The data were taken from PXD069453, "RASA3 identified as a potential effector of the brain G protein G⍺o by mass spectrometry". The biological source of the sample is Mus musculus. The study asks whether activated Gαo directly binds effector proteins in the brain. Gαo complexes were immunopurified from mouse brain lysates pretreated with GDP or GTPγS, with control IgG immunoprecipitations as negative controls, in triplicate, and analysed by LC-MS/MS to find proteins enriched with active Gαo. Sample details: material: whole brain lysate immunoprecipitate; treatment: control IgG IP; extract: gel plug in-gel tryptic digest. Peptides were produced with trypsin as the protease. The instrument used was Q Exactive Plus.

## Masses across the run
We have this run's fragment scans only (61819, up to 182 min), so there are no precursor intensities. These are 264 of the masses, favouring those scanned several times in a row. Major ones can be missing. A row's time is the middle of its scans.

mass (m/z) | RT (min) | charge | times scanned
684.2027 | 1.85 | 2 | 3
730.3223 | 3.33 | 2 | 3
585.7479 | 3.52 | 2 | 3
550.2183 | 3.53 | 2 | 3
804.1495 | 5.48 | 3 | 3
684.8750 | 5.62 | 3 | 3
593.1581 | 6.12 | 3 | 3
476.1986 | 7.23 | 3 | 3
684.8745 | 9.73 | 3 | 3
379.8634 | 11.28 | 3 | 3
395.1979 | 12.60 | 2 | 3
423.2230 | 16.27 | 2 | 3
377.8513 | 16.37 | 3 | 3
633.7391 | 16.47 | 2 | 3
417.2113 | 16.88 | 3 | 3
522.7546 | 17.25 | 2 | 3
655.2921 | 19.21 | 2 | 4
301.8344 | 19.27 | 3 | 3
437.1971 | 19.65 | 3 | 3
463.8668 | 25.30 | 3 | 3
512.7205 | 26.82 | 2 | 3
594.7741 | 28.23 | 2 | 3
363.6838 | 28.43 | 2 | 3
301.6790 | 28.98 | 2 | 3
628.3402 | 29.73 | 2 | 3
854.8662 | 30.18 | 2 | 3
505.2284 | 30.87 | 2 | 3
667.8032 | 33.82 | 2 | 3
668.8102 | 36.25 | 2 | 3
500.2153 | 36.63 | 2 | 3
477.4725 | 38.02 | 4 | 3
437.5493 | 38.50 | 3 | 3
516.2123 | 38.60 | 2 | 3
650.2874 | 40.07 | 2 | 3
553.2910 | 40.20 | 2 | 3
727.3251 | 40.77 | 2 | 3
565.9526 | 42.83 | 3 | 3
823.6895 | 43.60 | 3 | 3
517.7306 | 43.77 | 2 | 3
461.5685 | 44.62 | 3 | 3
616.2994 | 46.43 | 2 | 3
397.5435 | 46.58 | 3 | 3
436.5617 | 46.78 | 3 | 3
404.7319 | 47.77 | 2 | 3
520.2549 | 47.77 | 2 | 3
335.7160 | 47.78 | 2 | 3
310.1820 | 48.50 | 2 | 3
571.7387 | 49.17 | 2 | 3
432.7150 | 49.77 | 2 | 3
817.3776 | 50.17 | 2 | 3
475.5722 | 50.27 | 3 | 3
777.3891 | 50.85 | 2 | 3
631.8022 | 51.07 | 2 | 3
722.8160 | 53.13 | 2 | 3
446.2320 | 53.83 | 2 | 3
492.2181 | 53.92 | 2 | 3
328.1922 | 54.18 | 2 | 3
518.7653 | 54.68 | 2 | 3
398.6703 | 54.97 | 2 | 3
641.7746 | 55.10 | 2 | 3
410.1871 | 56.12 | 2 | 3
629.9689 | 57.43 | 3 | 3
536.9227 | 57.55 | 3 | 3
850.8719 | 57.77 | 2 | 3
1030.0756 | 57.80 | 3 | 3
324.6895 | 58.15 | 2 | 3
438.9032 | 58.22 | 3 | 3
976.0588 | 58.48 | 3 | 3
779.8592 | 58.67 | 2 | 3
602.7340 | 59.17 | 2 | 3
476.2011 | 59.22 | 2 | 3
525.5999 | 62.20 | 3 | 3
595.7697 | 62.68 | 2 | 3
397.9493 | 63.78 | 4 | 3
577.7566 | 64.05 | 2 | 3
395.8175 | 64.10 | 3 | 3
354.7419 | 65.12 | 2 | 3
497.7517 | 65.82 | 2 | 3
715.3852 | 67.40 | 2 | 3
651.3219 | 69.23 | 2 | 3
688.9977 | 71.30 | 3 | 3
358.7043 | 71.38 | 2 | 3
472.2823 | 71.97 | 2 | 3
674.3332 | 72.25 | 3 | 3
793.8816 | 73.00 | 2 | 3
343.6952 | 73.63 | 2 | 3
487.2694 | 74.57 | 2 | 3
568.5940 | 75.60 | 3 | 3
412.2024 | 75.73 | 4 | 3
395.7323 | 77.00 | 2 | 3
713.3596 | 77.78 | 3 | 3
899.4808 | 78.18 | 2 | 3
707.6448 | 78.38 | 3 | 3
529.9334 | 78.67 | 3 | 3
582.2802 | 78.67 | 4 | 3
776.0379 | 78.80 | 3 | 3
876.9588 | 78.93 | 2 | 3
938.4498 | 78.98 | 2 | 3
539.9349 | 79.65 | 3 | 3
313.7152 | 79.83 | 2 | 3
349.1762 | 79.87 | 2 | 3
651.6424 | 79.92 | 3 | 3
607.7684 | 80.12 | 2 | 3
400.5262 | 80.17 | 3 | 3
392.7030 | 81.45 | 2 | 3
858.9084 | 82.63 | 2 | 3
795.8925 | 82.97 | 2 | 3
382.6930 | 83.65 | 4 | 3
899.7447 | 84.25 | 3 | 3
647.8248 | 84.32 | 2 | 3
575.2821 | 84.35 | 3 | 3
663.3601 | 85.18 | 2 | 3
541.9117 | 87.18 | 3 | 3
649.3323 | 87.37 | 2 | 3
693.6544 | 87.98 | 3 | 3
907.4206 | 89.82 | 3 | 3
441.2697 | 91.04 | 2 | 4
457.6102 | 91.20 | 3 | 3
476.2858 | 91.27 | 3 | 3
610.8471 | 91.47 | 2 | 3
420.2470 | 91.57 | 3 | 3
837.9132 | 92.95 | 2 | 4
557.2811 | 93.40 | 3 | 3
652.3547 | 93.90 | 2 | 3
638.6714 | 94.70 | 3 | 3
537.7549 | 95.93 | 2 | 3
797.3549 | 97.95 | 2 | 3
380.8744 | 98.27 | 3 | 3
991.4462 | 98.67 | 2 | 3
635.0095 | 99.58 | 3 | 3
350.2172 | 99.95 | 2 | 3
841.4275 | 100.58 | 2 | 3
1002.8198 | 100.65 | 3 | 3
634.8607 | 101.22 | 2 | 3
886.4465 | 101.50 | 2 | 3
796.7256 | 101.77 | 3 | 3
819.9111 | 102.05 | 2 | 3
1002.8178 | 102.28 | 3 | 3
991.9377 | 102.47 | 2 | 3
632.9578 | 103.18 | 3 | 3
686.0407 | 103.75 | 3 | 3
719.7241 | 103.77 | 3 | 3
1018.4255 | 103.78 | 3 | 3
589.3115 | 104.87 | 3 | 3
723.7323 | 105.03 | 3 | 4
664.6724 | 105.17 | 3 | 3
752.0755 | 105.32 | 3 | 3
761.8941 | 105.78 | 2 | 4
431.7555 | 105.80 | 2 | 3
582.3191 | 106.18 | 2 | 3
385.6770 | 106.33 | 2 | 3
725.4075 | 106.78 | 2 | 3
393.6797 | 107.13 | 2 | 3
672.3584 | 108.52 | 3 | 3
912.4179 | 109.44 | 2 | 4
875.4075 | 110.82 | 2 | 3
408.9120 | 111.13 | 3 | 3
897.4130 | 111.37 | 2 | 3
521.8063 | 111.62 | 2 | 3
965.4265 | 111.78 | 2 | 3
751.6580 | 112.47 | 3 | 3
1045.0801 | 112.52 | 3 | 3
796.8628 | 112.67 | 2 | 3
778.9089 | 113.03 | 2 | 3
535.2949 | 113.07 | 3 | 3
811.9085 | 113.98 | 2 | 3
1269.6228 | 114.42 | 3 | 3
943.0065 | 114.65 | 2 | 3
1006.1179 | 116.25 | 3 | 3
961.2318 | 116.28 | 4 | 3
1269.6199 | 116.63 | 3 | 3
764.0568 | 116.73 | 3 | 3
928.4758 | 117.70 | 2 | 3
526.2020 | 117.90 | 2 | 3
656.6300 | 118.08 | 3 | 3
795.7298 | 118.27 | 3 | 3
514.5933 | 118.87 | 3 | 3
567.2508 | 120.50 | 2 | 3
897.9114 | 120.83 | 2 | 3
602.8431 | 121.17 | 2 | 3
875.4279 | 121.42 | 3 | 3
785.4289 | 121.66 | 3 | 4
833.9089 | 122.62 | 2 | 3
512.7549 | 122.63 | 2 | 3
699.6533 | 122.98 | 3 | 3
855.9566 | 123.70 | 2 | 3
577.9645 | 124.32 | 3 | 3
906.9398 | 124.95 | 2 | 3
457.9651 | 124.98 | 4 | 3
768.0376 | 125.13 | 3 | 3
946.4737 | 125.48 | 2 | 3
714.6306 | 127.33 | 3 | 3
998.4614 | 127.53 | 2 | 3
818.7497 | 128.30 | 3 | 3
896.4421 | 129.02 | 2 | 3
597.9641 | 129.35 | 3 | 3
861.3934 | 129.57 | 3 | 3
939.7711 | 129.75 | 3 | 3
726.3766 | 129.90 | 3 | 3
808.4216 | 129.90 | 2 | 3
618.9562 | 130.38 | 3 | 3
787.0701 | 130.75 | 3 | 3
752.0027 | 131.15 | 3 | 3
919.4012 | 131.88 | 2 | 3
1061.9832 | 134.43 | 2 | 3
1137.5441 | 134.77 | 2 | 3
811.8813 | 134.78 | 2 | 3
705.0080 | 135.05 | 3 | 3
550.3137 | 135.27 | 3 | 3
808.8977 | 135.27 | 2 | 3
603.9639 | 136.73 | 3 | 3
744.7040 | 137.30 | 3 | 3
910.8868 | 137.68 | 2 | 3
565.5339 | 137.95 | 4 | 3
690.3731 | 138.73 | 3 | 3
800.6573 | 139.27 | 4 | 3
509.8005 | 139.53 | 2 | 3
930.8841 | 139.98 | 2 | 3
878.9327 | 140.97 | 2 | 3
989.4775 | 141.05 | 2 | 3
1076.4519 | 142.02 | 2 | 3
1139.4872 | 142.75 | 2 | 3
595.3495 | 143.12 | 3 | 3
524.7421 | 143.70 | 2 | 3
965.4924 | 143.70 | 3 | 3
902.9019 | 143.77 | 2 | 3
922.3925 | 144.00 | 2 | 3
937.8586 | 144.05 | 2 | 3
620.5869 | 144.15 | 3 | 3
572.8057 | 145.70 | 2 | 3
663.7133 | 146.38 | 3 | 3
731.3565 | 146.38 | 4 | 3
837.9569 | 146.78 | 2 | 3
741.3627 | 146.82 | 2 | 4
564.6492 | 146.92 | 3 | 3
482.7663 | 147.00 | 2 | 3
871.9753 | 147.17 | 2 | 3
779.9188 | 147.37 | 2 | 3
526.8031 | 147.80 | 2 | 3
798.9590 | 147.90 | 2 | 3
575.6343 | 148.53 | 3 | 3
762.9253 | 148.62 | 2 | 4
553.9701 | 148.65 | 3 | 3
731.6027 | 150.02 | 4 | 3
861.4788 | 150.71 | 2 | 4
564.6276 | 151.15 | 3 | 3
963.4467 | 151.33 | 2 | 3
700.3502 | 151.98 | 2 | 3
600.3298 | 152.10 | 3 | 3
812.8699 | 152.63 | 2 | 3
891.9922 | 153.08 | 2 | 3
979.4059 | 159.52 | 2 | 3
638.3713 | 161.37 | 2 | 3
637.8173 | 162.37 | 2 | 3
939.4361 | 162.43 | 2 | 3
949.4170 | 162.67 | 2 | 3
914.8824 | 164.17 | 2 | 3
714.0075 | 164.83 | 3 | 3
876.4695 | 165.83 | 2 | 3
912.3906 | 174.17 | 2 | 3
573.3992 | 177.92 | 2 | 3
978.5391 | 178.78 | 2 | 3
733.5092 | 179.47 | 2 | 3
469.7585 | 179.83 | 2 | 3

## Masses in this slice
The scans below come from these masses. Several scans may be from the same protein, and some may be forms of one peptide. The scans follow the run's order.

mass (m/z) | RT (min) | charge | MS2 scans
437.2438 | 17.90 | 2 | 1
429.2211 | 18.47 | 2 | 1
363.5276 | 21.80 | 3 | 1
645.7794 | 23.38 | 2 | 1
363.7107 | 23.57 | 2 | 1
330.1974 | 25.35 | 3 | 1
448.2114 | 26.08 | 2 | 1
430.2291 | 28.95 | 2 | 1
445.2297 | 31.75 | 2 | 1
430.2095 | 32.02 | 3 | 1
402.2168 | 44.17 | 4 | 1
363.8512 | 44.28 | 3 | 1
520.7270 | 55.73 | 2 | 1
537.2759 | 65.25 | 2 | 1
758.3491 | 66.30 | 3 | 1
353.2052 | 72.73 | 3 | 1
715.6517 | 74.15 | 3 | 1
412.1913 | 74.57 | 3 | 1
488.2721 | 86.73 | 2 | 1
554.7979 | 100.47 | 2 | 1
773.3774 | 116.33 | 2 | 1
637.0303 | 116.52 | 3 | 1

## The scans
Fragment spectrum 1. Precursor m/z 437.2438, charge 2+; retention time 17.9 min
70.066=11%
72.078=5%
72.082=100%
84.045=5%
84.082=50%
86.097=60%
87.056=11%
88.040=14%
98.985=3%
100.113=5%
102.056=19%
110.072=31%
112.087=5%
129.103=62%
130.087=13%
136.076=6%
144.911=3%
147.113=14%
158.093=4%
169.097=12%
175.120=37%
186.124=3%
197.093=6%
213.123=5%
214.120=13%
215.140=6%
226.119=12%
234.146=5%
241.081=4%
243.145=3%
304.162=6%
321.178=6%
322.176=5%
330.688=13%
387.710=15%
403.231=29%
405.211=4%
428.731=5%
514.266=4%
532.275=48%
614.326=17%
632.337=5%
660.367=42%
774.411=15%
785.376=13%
Annotated peaks: 175.120 (y1 +R), 304.162 (y2 +E), 403.231 (y3 +V), 532.275 (y4 +E), 660.367 (y5 +K), 330.688 (y5^2+), 774.411 (y6 +N), 387.710 (y6^2+), 214.120 (b2 +VN), 158.093 (y1-17), 514.266 (y4-18), 322.176 (y5-17^2+), 197.093 (b2-17), 186.124 (a2), 428.731 (precursor-17^2+), 243.145 (int. NK), 72.082 (imm. V), 84.045 (imm. E-18), 84.082 (imm. K-17), 87.056 (imm. N), 102.056 (imm. E), 112.087 (imm. R-17)
Peptide call: VNKEVER (99%)

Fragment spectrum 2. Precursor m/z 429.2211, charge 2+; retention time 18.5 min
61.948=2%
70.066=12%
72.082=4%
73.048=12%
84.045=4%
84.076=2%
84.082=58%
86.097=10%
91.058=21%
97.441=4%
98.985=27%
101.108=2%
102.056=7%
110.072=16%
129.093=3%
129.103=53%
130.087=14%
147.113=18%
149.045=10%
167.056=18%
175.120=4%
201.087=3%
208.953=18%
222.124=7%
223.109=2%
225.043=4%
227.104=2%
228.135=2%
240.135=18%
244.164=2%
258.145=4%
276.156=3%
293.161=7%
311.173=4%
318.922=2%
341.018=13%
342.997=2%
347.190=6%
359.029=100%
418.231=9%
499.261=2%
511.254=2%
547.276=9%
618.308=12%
Annotated peaks: 147.113 (y1 +K), 276.156 (y2 +E), 347.190 (y3 +A), 418.231 (y4 +A), 547.276 (y5 +E), 618.308 (y6 +A), 240.135 (b2 +(pyro)-QK), 311.173 (b3 +A), 511.254 (b5 +EA), 129.103 (y1-18), 130.087 (y1-17), 258.145 (y2-18), 222.124 (b2-18), 223.109 (b2-17), 293.161 (b3-18), 84.045 (a1), 84.082 (imm. K-17), 101.108 (imm. K), 102.056 (imm. E)
Peptide call: (pyro)-QKAEAAEK (99%)

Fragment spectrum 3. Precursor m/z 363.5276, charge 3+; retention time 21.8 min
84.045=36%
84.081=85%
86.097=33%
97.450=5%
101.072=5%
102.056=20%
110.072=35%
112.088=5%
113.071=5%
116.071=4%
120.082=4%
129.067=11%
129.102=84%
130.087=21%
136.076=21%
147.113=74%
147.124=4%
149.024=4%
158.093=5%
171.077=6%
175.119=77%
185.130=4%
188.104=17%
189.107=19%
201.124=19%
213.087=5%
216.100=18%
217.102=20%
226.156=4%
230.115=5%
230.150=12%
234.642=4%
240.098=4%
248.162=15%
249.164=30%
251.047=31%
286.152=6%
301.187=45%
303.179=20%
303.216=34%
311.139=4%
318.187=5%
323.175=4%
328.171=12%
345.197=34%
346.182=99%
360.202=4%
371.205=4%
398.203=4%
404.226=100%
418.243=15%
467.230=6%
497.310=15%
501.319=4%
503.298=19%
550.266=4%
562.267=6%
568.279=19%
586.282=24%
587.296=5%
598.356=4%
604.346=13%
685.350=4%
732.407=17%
Annotated peaks: 175.119 (y1 +R), 303.179 (y2 +Q), 404.226 (y3 +T), 503.298 (y4 +V), 604.346 (y5 +T), 226.156 (b2 +KP), 398.203 (b4 +DG), 586.282 (b6 +ST), 685.350 (b7 +V), 158.093 (y1-17), 286.152 (y2-17), 323.175 (b3-18), 467.230 (b5-18), 568.279 (b6-18), 84.045 (imm. Q-17), 84.081 (imm. K-17), 101.072 (imm. Q), 112.088 (imm. R-17)
Peptide call: KPDGSTVTQR (99%)

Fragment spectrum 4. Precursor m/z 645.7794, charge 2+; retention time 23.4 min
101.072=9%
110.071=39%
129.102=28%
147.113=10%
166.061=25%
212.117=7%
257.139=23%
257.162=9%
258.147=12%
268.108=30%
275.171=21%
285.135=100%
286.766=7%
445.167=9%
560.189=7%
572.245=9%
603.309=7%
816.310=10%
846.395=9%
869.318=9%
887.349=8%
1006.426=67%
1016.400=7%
Annotated peaks: 147.113 (y1 +K), 275.171 (y2 +Q), 603.309 (y5 +QAE), 846.395 (y7 +DQ), 1006.426 (y8 +C(cam)), 572.245 (y9^2+ +H), 285.135 (b2 +FH), 445.167 (b3 +C(cam)), 560.189 (b4 +D), 816.310 (b6 +QQ), 887.349 (b7 +A), 1016.400 (b8 +E), 129.102 (y1-18), 257.162 (y2-18), 258.147 (y2-17), 257.139 (a2), 101.072 (imm. Q), 110.071 (imm. H)
Peptide call: FHC(cam)DQQAEQK (99%)

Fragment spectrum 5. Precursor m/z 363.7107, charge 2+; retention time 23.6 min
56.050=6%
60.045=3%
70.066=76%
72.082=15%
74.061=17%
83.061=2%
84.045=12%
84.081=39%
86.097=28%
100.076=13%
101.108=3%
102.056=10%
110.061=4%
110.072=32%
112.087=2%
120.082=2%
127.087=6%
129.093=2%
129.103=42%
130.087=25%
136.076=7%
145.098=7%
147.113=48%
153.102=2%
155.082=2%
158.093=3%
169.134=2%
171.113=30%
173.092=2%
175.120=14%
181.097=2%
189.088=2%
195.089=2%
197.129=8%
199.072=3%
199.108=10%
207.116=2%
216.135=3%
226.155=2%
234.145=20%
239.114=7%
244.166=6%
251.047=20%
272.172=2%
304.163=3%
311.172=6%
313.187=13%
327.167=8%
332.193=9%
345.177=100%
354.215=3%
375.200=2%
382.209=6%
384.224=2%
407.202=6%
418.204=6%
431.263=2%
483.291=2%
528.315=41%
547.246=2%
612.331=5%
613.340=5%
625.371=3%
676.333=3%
Annotated peaks: 147.113 (y1 +K), 332.193 (y3 +NA), 431.263 (y4 +V), 216.135 (y4^2+), 528.315 (y5 +P), 625.371 (y6 +P), 313.187 (y6^2+), 199.108 (b2 +TP), 129.103 (y1-18), 130.087 (y1-17), 181.097 (b2-18), 74.061 (a1), 171.113 (a2), 311.172 (int. PVN), 382.209 (int. PVNA), 70.066 (imm. P), 72.082 (imm. V), 84.081 (imm. K-17), 101.108 (imm. K)
Peptide call: TPPVNAK (99%)

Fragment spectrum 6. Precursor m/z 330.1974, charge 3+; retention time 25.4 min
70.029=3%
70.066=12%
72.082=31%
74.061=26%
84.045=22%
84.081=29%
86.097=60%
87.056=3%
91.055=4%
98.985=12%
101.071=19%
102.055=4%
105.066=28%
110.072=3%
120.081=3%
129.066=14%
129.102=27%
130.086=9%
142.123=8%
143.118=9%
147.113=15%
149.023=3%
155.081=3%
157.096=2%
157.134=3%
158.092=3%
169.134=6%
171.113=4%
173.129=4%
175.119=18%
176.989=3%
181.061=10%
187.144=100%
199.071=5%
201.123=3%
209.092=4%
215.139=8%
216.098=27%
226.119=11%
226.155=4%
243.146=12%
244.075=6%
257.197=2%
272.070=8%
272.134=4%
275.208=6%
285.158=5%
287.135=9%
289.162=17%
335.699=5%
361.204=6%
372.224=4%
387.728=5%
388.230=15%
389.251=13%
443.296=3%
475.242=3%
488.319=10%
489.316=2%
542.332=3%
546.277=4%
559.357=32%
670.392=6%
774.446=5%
Annotated peaks: 147.113 (y1 +K), 74.061 (y1^2+), 275.208 (y2 +K), 389.251 (y3 +N), 488.319 (y4 +V), 559.357 (y5 +A), 774.446 (y7 +SQ), 387.728 (y7^2+), 215.139 (b2 +TI), 129.102 (y1-18), 130.086 (y1-17), 257.197 (y2-18), 372.224 (y3-17), 542.332 (y5-17), 670.392 (y6-17), 335.699 (y6-17^2+), 187.144 (a2), 143.118 (int. AV-28), 171.113 (int. AV), 173.129 (int. IS-28), 201.123 (int. IS), 216.098 (int. SQ), 243.146 (int. NK), 285.158 (int. AVN), 287.135 (int. SQA), 72.082 (imm. V), 84.045 (imm. Q-17), 84.081 (imm. K-17), 86.097 (imm. L/I), 87.056 (imm. N), 101.071 (imm. Q)
Peptide call: TISQAVNKK (99%)

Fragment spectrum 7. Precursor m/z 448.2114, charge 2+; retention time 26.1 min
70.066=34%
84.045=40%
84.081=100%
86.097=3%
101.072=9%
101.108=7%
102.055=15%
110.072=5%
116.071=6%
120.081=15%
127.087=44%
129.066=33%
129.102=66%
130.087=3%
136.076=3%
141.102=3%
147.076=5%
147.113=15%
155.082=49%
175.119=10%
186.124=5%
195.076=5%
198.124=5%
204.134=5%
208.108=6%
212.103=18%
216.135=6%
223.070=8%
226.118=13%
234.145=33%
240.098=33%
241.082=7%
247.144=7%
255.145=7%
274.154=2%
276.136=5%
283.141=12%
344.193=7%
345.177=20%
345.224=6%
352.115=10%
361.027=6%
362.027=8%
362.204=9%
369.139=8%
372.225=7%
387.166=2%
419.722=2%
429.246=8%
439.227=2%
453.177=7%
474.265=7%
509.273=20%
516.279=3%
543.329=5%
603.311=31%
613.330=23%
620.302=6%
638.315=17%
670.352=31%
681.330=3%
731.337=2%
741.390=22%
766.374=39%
Annotated peaks: 147.113 (y1 +K), 234.145 (y2 +S), 362.204 (y3 +Q), 509.273 (y4 +F), 638.315 (y5 +E), 766.374 (y6 +Q), 129.102 (y1-18), 130.087 (y1-17), 216.135 (y2-18), 344.193 (y3-18), 345.177 (y3-17), 620.302 (y5-18), 240.098 (b2-18), 241.082 (b2-17), 369.139 (b3-18), 102.055 (a1), 84.045 (imm. E-18), 84.081 (imm. K-17), 101.072 (imm. Q), 101.108 (imm. K), 120.081 (imm. F)
Peptide call: EQEFQSK (99%)

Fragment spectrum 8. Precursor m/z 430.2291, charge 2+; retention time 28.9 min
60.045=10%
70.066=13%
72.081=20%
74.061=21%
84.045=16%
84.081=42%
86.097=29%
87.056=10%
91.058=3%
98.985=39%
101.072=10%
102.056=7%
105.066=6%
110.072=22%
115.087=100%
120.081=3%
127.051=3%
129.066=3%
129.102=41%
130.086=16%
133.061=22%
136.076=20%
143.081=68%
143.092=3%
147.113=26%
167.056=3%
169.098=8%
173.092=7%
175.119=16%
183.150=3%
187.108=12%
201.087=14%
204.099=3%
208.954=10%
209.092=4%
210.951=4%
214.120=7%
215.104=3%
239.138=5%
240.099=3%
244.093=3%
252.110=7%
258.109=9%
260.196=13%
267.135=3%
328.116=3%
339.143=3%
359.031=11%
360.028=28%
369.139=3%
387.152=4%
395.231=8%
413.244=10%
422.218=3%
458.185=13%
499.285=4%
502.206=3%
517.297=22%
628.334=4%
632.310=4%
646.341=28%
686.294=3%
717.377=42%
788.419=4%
Annotated peaks: 147.113 (y1 +K), 260.196 (y2 +I), 517.297 (y4 +EQ), 646.341 (y5 +E), 717.377 (y6 +A), 788.419 (y7 +A), 143.081 (b2 +AA), 214.120 (b3 +A), 129.102 (y1-18), 130.086 (y1-17), 499.285 (y4-18), 628.334 (y5-18), 115.087 (a2), 173.092 (int. AE-28), 201.087 (int. AE), 240.099 (int. EQ-18), 258.109 (int. EQ), 369.139 (int. EEQ-18), 387.152 (int. EEQ), 458.185 (int. AEEQ), 84.045 (imm. E-18), 84.081 (imm. K-17), 86.097 (imm. L/I), 101.072 (imm. Q), 102.056 (imm. E)
Peptide call: AAAEEQIK (99%)

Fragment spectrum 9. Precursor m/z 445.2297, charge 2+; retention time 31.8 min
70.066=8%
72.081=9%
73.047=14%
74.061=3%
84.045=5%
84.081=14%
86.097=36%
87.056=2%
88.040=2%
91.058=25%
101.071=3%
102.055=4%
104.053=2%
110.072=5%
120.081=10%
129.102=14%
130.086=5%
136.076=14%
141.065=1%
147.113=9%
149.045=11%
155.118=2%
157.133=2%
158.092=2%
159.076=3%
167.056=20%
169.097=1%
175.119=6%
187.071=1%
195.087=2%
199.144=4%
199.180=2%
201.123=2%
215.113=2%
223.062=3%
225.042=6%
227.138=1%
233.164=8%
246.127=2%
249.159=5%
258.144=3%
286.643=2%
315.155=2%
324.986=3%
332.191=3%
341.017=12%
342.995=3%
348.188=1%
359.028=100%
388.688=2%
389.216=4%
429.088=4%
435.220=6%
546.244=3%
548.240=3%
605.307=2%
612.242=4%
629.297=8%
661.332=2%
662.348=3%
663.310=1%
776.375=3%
Annotated peaks: 147.113 (y1 +K), 348.188 (y4 +GSG), 435.220 (y5 +S), 286.643 (y6^2+ +H), 629.297 (y7 +G), 315.155 (y7^2+), 776.375 (y8 +F), 388.688 (y8^2+), 129.102 (y1-18), 130.086 (y1-17), 233.164 (a2), 84.081 (imm. K-17), 86.097 (imm. L/I), 110.072 (imm. H), 120.081 (imm. F)
Peptide call: LFGHSGSGK (99%)

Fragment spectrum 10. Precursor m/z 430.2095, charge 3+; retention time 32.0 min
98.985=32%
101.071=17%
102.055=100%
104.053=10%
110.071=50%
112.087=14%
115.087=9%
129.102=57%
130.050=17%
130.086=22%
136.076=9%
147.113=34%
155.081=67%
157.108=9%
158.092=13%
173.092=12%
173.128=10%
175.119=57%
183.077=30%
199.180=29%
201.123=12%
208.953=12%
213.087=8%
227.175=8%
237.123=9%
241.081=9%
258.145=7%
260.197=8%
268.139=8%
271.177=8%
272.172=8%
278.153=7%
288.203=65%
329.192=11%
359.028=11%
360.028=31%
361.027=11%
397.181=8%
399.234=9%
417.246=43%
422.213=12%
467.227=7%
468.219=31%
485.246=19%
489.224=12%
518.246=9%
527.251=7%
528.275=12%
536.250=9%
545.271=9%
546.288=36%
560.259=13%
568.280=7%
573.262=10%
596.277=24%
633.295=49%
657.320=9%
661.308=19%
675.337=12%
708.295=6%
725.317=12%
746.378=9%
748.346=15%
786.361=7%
Annotated peaks: 175.119 (y1 +R), 288.203 (y2 +L), 417.246 (y3 +E), 546.288 (y4 +E), 675.337 (y5 +E), 157.108 (y1-18), 158.092 (y1-17), 271.177 (y2-17), 399.234 (y3-18), 528.275 (y4-18), 657.320 (y5-18), 786.361 (y6-17), 183.077 (b2-18), 468.219 (b4-18), 596.277 (b5-18), 725.317 (b6-18), 102.055 (a1), 173.092 (a2), 485.246 (int. AERQ), 101.071 (imm. Q), 112.087 (imm. R-17)
Peptide call: EAERQEEELR (99%)

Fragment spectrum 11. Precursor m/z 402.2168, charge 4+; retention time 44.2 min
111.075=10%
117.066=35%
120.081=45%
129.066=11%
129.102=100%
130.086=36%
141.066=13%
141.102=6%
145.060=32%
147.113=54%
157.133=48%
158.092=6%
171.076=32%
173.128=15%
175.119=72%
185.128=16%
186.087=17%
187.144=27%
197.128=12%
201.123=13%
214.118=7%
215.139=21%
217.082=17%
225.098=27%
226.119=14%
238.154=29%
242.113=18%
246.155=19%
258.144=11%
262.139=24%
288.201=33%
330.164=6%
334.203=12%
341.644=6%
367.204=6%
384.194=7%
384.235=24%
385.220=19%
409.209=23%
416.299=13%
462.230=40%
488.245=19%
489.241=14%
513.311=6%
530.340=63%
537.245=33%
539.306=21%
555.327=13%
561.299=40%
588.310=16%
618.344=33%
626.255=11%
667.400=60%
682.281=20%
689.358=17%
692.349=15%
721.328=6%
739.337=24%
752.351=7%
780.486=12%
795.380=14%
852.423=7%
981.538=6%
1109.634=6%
Annotated peaks: 147.113 (y1 +K), 416.299 (y3 +LR), 530.340 (y4 +N), 667.400 (y5 +H), 334.203 (y5^2+), 780.486 (y6 +I), 1109.634 (y9 +SEL), 555.327 (y9^2+), 145.060 (b2 +SG), 129.102 (y1-18), 130.086 (y1-17), 513.311 (y4-17), 117.066 (a2), 186.087 (int. GGA), 330.164 (int. SEL), 384.235 (int. NLR)
Peptide call: SGGASHSELIHNLRK (99%)

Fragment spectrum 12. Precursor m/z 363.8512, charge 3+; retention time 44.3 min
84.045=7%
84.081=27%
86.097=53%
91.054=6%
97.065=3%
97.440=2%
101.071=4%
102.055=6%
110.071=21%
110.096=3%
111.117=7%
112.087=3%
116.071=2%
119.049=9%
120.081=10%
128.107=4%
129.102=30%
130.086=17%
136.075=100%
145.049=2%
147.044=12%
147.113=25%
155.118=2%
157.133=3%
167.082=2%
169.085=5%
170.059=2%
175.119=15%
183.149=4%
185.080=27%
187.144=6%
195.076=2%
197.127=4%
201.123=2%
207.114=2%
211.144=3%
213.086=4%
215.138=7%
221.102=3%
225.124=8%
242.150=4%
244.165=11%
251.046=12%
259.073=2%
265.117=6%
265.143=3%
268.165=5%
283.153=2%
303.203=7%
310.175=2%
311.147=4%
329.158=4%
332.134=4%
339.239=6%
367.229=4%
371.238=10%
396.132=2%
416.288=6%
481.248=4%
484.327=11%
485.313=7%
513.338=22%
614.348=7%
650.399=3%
Annotated peaks: 147.113 (y1 +K), 303.203 (y3 +GV), 416.288 (y4 +L), 513.338 (y5 +P), 650.399 (y6 +H), 129.102 (y1-18), 130.086 (y1-17), 265.117 (a2), 183.149 (int. PL-28), 211.144 (int. PL), 268.165 (int. PLG), 84.045 (imm. E-18), 84.081 (imm. K-17), 86.097 (imm. L/I), 102.055 (imm. E), 110.071 (imm. H), 136.075 (imm. Y)
Peptide call: YEM(ox)HPLGVK (99%)

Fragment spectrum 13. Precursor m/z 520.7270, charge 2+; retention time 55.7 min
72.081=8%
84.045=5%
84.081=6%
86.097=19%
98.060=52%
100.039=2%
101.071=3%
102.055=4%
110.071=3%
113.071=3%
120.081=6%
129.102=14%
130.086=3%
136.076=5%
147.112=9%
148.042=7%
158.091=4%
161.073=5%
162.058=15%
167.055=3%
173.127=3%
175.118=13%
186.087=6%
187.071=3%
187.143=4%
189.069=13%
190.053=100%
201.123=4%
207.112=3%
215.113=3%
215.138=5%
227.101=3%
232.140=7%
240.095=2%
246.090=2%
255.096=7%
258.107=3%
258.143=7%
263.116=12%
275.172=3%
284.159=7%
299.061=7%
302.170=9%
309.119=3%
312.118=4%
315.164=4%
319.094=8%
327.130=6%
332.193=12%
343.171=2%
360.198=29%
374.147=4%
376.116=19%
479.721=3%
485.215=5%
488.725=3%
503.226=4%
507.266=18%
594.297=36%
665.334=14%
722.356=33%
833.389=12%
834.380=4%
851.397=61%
Annotated peaks: 175.118 (y1 +R), 232.140 (y2 +G), 360.198 (y4 +GA), 507.266 (y5 +F), 594.297 (y6 +S), 665.334 (y7 +A), 722.356 (y8 +G), 851.397 (y9 +E), 190.053 (b1 +(ac)-M(ox)), 319.094 (b2 +E), 376.116 (b3 +G), 158.091 (y1-17), 215.113 (y2-17), 343.171 (y4-17), 833.389 (y9-18), 255.096 (b2-64), 312.118 (b3-64), 162.058 (a1), 488.725 (precursor-64^2+), 186.087 (int. GAG), 187.071 (int. EG), 240.095 (int. EGA-18), 258.107 (int. EGA), 84.045 (imm. E-18), 102.055 (imm. E), 120.081 (imm. F)
Peptide call: (ac)-M(ox)EGASFGAGR (99%)

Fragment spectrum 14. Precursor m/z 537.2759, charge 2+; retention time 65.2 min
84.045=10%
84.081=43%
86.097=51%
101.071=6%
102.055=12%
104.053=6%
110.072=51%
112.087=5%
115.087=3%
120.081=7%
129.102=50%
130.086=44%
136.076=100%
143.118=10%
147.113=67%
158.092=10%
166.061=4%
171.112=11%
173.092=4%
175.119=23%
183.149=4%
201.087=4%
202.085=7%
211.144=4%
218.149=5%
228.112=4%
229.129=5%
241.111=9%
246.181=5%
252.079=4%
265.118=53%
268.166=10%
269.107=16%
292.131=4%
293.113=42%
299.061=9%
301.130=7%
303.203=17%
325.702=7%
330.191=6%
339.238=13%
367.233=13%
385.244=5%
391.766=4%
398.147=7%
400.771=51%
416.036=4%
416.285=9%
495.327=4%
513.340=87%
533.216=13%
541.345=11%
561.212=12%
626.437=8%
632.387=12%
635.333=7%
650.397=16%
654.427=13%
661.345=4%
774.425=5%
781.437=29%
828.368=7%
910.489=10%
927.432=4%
Relative to scan 12, this peptide measures about 15.99 Da lighter. Shared peaks include that scan's y1, y3, y4, y5 and y6.
Annotated peaks: 147.113 (y1 +K), 246.181 (y2 +V), 303.203 (y3 +G), 416.285 (y4 +L), 513.340 (y5 +P), 650.397 (y6 +H), 325.702 (y6^2+), 781.437 (y7 +M), 910.489 (y8 +E), 293.113 (b2 +YE), 561.212 (b4 +MH), 828.368 (b7 +PLG), 927.432 (b8 +V), 129.102 (y1-18), 130.086 (y1-17), 265.118 (a2), 533.216 (a4), 143.118 (int. LG-28), 171.112 (int. LG), 183.149 (int. PL-28), 211.144 (int. PL), 241.111 (int. MH-28), 268.166 (int. PLG), 269.107 (int. MH), 367.233 (int. PLGV), 398.147 (int. EMH), 84.045 (imm. E-18), 84.081 (imm. K-17), 86.097 (imm. L/I), 102.055 (imm. E), 104.053 (imm. M), 110.072 (imm. H), 136.076 (imm. Y)
Peptide call: YEMHPLGVK (99%)

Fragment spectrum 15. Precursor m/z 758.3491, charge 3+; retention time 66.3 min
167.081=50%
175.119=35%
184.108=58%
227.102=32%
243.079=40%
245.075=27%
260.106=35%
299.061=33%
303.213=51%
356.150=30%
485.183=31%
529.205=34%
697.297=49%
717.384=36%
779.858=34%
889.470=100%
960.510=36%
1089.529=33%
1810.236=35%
Annotated peaks: 303.213 (y2 +RK), 717.384 (y6), 889.470 (y8 +TA), 960.510 (y9 +A), 779.858 (y14^2+), 260.106 (b2 +QM), 243.079 (b2-17), 529.205 (b5-18), 697.297 (b7-18), 227.102 (int. PE)
Peptide call: QMEGTPAPEENEATAADIDRK (90%)

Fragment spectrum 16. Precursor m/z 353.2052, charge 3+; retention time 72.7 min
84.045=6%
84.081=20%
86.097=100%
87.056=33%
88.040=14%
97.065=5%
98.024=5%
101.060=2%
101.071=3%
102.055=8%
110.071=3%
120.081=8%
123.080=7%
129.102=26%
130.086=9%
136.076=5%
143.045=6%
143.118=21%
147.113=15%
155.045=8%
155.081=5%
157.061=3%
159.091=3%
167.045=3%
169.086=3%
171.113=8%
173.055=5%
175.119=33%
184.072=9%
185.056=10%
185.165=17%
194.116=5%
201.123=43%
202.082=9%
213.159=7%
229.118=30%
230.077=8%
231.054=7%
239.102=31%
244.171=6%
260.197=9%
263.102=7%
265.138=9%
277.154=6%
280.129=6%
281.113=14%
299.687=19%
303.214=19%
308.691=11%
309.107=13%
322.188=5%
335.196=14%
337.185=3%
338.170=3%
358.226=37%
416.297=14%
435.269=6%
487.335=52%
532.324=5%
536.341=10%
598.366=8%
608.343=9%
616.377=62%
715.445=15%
Annotated peaks: 175.119 (y1 +R), 303.214 (y2 +K), 416.297 (y3 +L), 487.335 (y4 +A), 244.171 (y4^2+), 616.377 (y5 +E), 308.691 (y5^2+), 715.445 (y6 +V), 358.226 (y6^2+), 230.077 (b2 +ND), 598.366 (y5-18), 299.687 (y5-18^2+), 87.056 (a1), 202.082 (a2), 185.165 (int. LV-28), 201.123 (int. DL-28), 213.159 (int. LV), 229.118 (int. DL), 84.045 (imm. E-18), 84.081 (imm. K-17), 86.097 (imm. L/I), 88.040 (imm. D), 102.055 (imm. E)
Peptide call: NDLVEALKR (99%)

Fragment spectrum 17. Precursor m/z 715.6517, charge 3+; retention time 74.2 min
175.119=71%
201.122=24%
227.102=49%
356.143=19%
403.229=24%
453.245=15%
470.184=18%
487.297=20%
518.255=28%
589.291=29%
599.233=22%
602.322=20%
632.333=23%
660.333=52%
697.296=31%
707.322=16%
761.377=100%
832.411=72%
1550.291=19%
Relative to scan 15, this peptide measures about 128.09 Da lighter. Shifted by that mass: scan 15's y2 to 175.119 (y1 here), y6 to 589.291 (y5 here), y8 to 761.377 (y7 here), y9 to 832.411 (y8 here).
Annotated peaks: 175.119 (y1 +R), 403.229 (y3 +ID), 518.255 (y4 +D), 589.291 (y5 +A), 660.333 (y6 +A), 761.377 (y7 +T), 832.411 (y8 +A), 697.296 (b7-18), 227.102 (int. PE), 356.143 (int. PEE), 470.184 (int. PEEN), 599.233 (int. PEENE)
Peptide call: QMEGTPAPEENEATAADIDR (90%)

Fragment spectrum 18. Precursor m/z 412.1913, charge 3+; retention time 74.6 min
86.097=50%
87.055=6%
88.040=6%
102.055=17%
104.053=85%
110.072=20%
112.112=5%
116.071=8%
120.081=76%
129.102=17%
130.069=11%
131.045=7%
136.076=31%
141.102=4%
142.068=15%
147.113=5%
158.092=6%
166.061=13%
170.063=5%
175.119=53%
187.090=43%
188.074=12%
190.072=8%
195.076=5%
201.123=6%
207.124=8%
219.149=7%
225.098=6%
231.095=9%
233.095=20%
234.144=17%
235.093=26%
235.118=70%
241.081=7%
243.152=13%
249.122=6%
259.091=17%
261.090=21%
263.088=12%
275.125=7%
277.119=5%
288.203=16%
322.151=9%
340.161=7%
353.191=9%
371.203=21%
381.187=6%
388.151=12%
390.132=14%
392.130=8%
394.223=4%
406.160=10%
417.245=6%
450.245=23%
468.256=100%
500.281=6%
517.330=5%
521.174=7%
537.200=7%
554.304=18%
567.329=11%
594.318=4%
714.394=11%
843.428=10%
Annotated peaks: 147.113 (y1 +K), 234.144 (y2 +S), 371.203 (y3 +H), 468.256 (y4 +P), 567.329 (y5 +V), 714.394 (y6 +F), 843.428 (y7 +E), 263.088 (b2 +MM), 392.130 (b3 +E), 521.174 (b4 +E), 129.102 (y1-18), 353.191 (y3-18), 450.245 (y4-18), 235.093 (a2), 207.124 (int. PH-28), 225.098 (int. HS), 231.095 (int. EE-28), 233.095 (int. ME-28), 235.118 (int. PH), 241.081 (int. EE-18), 249.122 (int. EF-28), 259.091 (int. EE), 261.090 (int. ME), 277.119 (int. EF), 322.151 (int. PHS), 388.151 (int. EEF-18), 390.132 (int. MEE), 406.160 (int. EEF), 537.200 (int. MEEF), 102.055 (imm. E), 104.053 (imm. M), 110.072 (imm. H), 120.081 (imm. F)
Peptide call: MMEEFVPHSK (99%)

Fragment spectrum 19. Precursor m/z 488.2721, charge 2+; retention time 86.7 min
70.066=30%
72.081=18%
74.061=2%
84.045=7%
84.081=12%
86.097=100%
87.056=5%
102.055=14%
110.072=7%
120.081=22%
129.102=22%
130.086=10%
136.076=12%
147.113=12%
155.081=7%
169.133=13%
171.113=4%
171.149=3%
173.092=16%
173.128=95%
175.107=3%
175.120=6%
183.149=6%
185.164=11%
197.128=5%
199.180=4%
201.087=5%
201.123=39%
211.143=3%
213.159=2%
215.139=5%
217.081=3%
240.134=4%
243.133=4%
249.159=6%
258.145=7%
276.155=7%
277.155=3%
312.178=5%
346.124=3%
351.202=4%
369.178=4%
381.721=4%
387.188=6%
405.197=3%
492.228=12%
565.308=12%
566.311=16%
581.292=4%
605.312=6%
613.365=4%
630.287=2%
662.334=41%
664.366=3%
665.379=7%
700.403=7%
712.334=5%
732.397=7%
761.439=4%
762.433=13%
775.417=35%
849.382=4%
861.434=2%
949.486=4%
Annotated peaks: 147.113 (y1 +K), 276.155 (y2 +E), 405.197 (y3 +E), 492.228 (y4 +S), 605.312 (y5 +L), 662.334 (y6 +G), 775.417 (y7 +L), 201.123 (b2 +SL), 129.102 (y1-18), 130.086 (y1-17), 258.145 (y2-18), 387.188 (y3-18), 173.128 (a2), 171.113 (int. LG), 217.081 (int. SE), 346.124 (int. SEE), 84.045 (imm. E-18), 84.081 (imm. K-17), 86.097 (imm. L/I), 102.055 (imm. E)
Peptide call: SLLGLSEEK (99%)

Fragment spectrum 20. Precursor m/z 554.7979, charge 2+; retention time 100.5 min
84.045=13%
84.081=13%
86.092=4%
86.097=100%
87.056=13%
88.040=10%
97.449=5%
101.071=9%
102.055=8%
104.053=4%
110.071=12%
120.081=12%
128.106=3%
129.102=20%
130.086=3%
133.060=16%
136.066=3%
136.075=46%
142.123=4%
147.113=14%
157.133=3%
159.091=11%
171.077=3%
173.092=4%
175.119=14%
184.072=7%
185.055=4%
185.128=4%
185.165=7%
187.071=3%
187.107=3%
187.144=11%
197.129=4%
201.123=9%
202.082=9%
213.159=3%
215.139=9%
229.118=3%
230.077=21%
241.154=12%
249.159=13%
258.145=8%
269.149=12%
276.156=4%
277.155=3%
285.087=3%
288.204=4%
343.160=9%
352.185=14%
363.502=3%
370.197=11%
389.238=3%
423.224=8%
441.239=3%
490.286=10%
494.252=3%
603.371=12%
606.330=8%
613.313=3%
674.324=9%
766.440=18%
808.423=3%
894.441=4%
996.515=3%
Annotated peaks: 147.113 (y1 +K), 276.156 (y2 +E), 389.238 (y3 +L), 490.286 (y4 +T), 603.371 (y5 +L), 766.440 (y6 +Y), 230.077 (b2 +ND), 343.160 (b3 +L), 129.102 (y1-18), 130.086 (y1-17), 258.145 (y2-18), 87.056 (a1), 202.082 (a2), 187.144 (int. LT-28), 197.129 (int. LT-18), 201.123 (int. DL-28), 215.139 (int. LT), 229.118 (int. DL), 249.159 (int. LY-28), 277.155 (int. LY), 84.045 (imm. E-18), 84.081 (imm. K-17), 86.097 (imm. L/I), 88.040 (imm. D), 102.055 (imm. E), 136.075 (imm. Y)
Peptide call: NDLYLTLEK (99%)

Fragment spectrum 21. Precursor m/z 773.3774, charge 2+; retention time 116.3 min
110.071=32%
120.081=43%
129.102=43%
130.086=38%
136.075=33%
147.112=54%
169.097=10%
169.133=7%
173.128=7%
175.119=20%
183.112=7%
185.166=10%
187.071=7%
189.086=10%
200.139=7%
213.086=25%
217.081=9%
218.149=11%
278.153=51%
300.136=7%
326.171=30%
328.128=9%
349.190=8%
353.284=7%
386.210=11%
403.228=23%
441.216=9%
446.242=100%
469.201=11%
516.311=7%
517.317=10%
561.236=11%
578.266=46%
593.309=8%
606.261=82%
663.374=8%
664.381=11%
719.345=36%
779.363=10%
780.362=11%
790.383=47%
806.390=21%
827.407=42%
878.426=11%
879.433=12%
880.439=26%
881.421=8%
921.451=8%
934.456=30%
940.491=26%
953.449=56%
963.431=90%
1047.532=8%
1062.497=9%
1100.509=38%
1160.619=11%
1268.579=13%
Annotated peaks: 147.112 (y1 +K), 278.153 (y2 +M), 349.190 (y3 +A), 446.242 (y4 +P), 593.309 (y5 +F), 827.407 (y7 +AY), 940.491 (y8 +I), 469.201 (b5), 606.261 (b6 +H), 719.345 (b7 +I), 790.383 (b8 +A), 953.449 (b9 +Y), 1100.509 (b10 +F), 129.102 (y1-18), 130.086 (y1-17), 183.112 (a2), 578.266 (a6), 169.097 (int. PA), 300.136 (int. PAM), 110.071 (imm. H), 120.081 (imm. F), 136.075 (imm. Y)
Peptide call: (pyro)-QVSNGHIAYFPAMK (99%)

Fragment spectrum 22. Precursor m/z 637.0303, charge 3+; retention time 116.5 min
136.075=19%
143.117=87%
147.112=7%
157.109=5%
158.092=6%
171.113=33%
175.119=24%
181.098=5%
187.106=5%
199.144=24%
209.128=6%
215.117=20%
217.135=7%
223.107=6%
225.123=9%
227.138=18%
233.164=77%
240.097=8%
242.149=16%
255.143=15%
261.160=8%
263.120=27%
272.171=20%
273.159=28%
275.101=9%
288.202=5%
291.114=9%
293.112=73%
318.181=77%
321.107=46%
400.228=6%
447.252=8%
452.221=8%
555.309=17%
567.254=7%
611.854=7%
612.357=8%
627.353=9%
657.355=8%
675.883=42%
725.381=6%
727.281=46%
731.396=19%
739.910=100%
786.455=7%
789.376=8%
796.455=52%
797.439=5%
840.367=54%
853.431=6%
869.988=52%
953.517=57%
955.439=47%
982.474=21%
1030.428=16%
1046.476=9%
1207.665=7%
Annotated peaks: 175.119 (y1 +R), 272.171 (y2 +P), 400.228 (y3 +Q), 627.353 (y5 +NL), 953.517 (y8 +PTQ), 555.309 (y9^2+ +R), 611.854 (y10^2+ +L), 675.883 (y11^2+ +Q), 739.910 (y12^2+ +Q), 796.455 (y13^2+ +I), 869.988 (y14^2+ +F), 171.113 (b2 +GL), 318.181 (b3 +F), 157.109 (y1-18), 158.092 (y1-17), 255.143 (y2-17), 731.396 (y12-17^2+), 143.117 (a2), 233.164 (int. LF-28), 242.149 (int. IQ), 261.160 (int. LF), 612.357 (y10^2+ isotope)
Peptide call: GLFIQQLRPTQNLQPR (99%)

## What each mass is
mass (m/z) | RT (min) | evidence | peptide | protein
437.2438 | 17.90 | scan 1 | VNKEVER | Gatd3
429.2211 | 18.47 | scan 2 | (pyro)-QKAEAAEK | Cracd
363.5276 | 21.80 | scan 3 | KPDGSTVTQR | Pdxk
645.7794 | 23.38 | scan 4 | FHC(cam)DQQAEQK | Cracd
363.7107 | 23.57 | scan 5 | TPPVNAK | Cracd
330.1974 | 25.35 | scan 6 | TISQAVNKK | Nckap1
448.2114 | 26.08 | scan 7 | EQEFQSK | Atp6v1g2
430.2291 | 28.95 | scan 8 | AAAEEQIK | Ipo9
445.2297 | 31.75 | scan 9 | LFGHSGSGK | Dapk1
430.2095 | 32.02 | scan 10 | EAERQEEELR | Cracd
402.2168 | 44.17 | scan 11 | SGGASHSELIHNLRK | Pcmt1
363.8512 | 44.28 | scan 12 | YEM(ox)HPLGVK | Bdh1
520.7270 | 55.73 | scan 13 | (ac)-M(ox)EGASFGAGR | Syngr3
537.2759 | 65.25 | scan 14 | YEMHPLGVK | Bdh1
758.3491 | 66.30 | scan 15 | QMEGTPAPEENEATAADIDRK | Cracd
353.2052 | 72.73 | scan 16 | NDLVEALKR | Capzb (or a close relative)
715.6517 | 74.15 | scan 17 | QMEGTPAPEENEATAADIDR | Cracd
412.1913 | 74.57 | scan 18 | MMEEFVPHSK | Nckap1
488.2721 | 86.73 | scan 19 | SLLGLSEEK | Cracd
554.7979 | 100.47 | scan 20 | NDLYLTLEK | Dock3
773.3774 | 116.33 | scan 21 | (pyro)-QVSNGHIAYFPAMK | Nckap1
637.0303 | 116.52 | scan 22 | GLFIQQLRPTQNLQPR | Dapk1

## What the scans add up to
- Scans 2, 4, 5, 10, 15, 17 and 19: 7 peptides of Capping protein-inhibiting regulator of actin dynamics (Cracd, Q5PR69). These scans cover residues 238-245, 413-422, 578-598, 699-707, 783-789 and 919-928 of its 1291 residues.
- Scans 6, 18 and 21: 3 peptides of Nck-associated protein 1 (Nckap1, P28660). These scans cover residues 192-201, 636-644 and 799-812 of its 1128 residues.
- Scans 9 and 22: 2 peptides of Death-associated protein kinase 1 (Dapk1, Q80YE7). These scans cover residues 672-687 and 692-700 of its 1442 residues.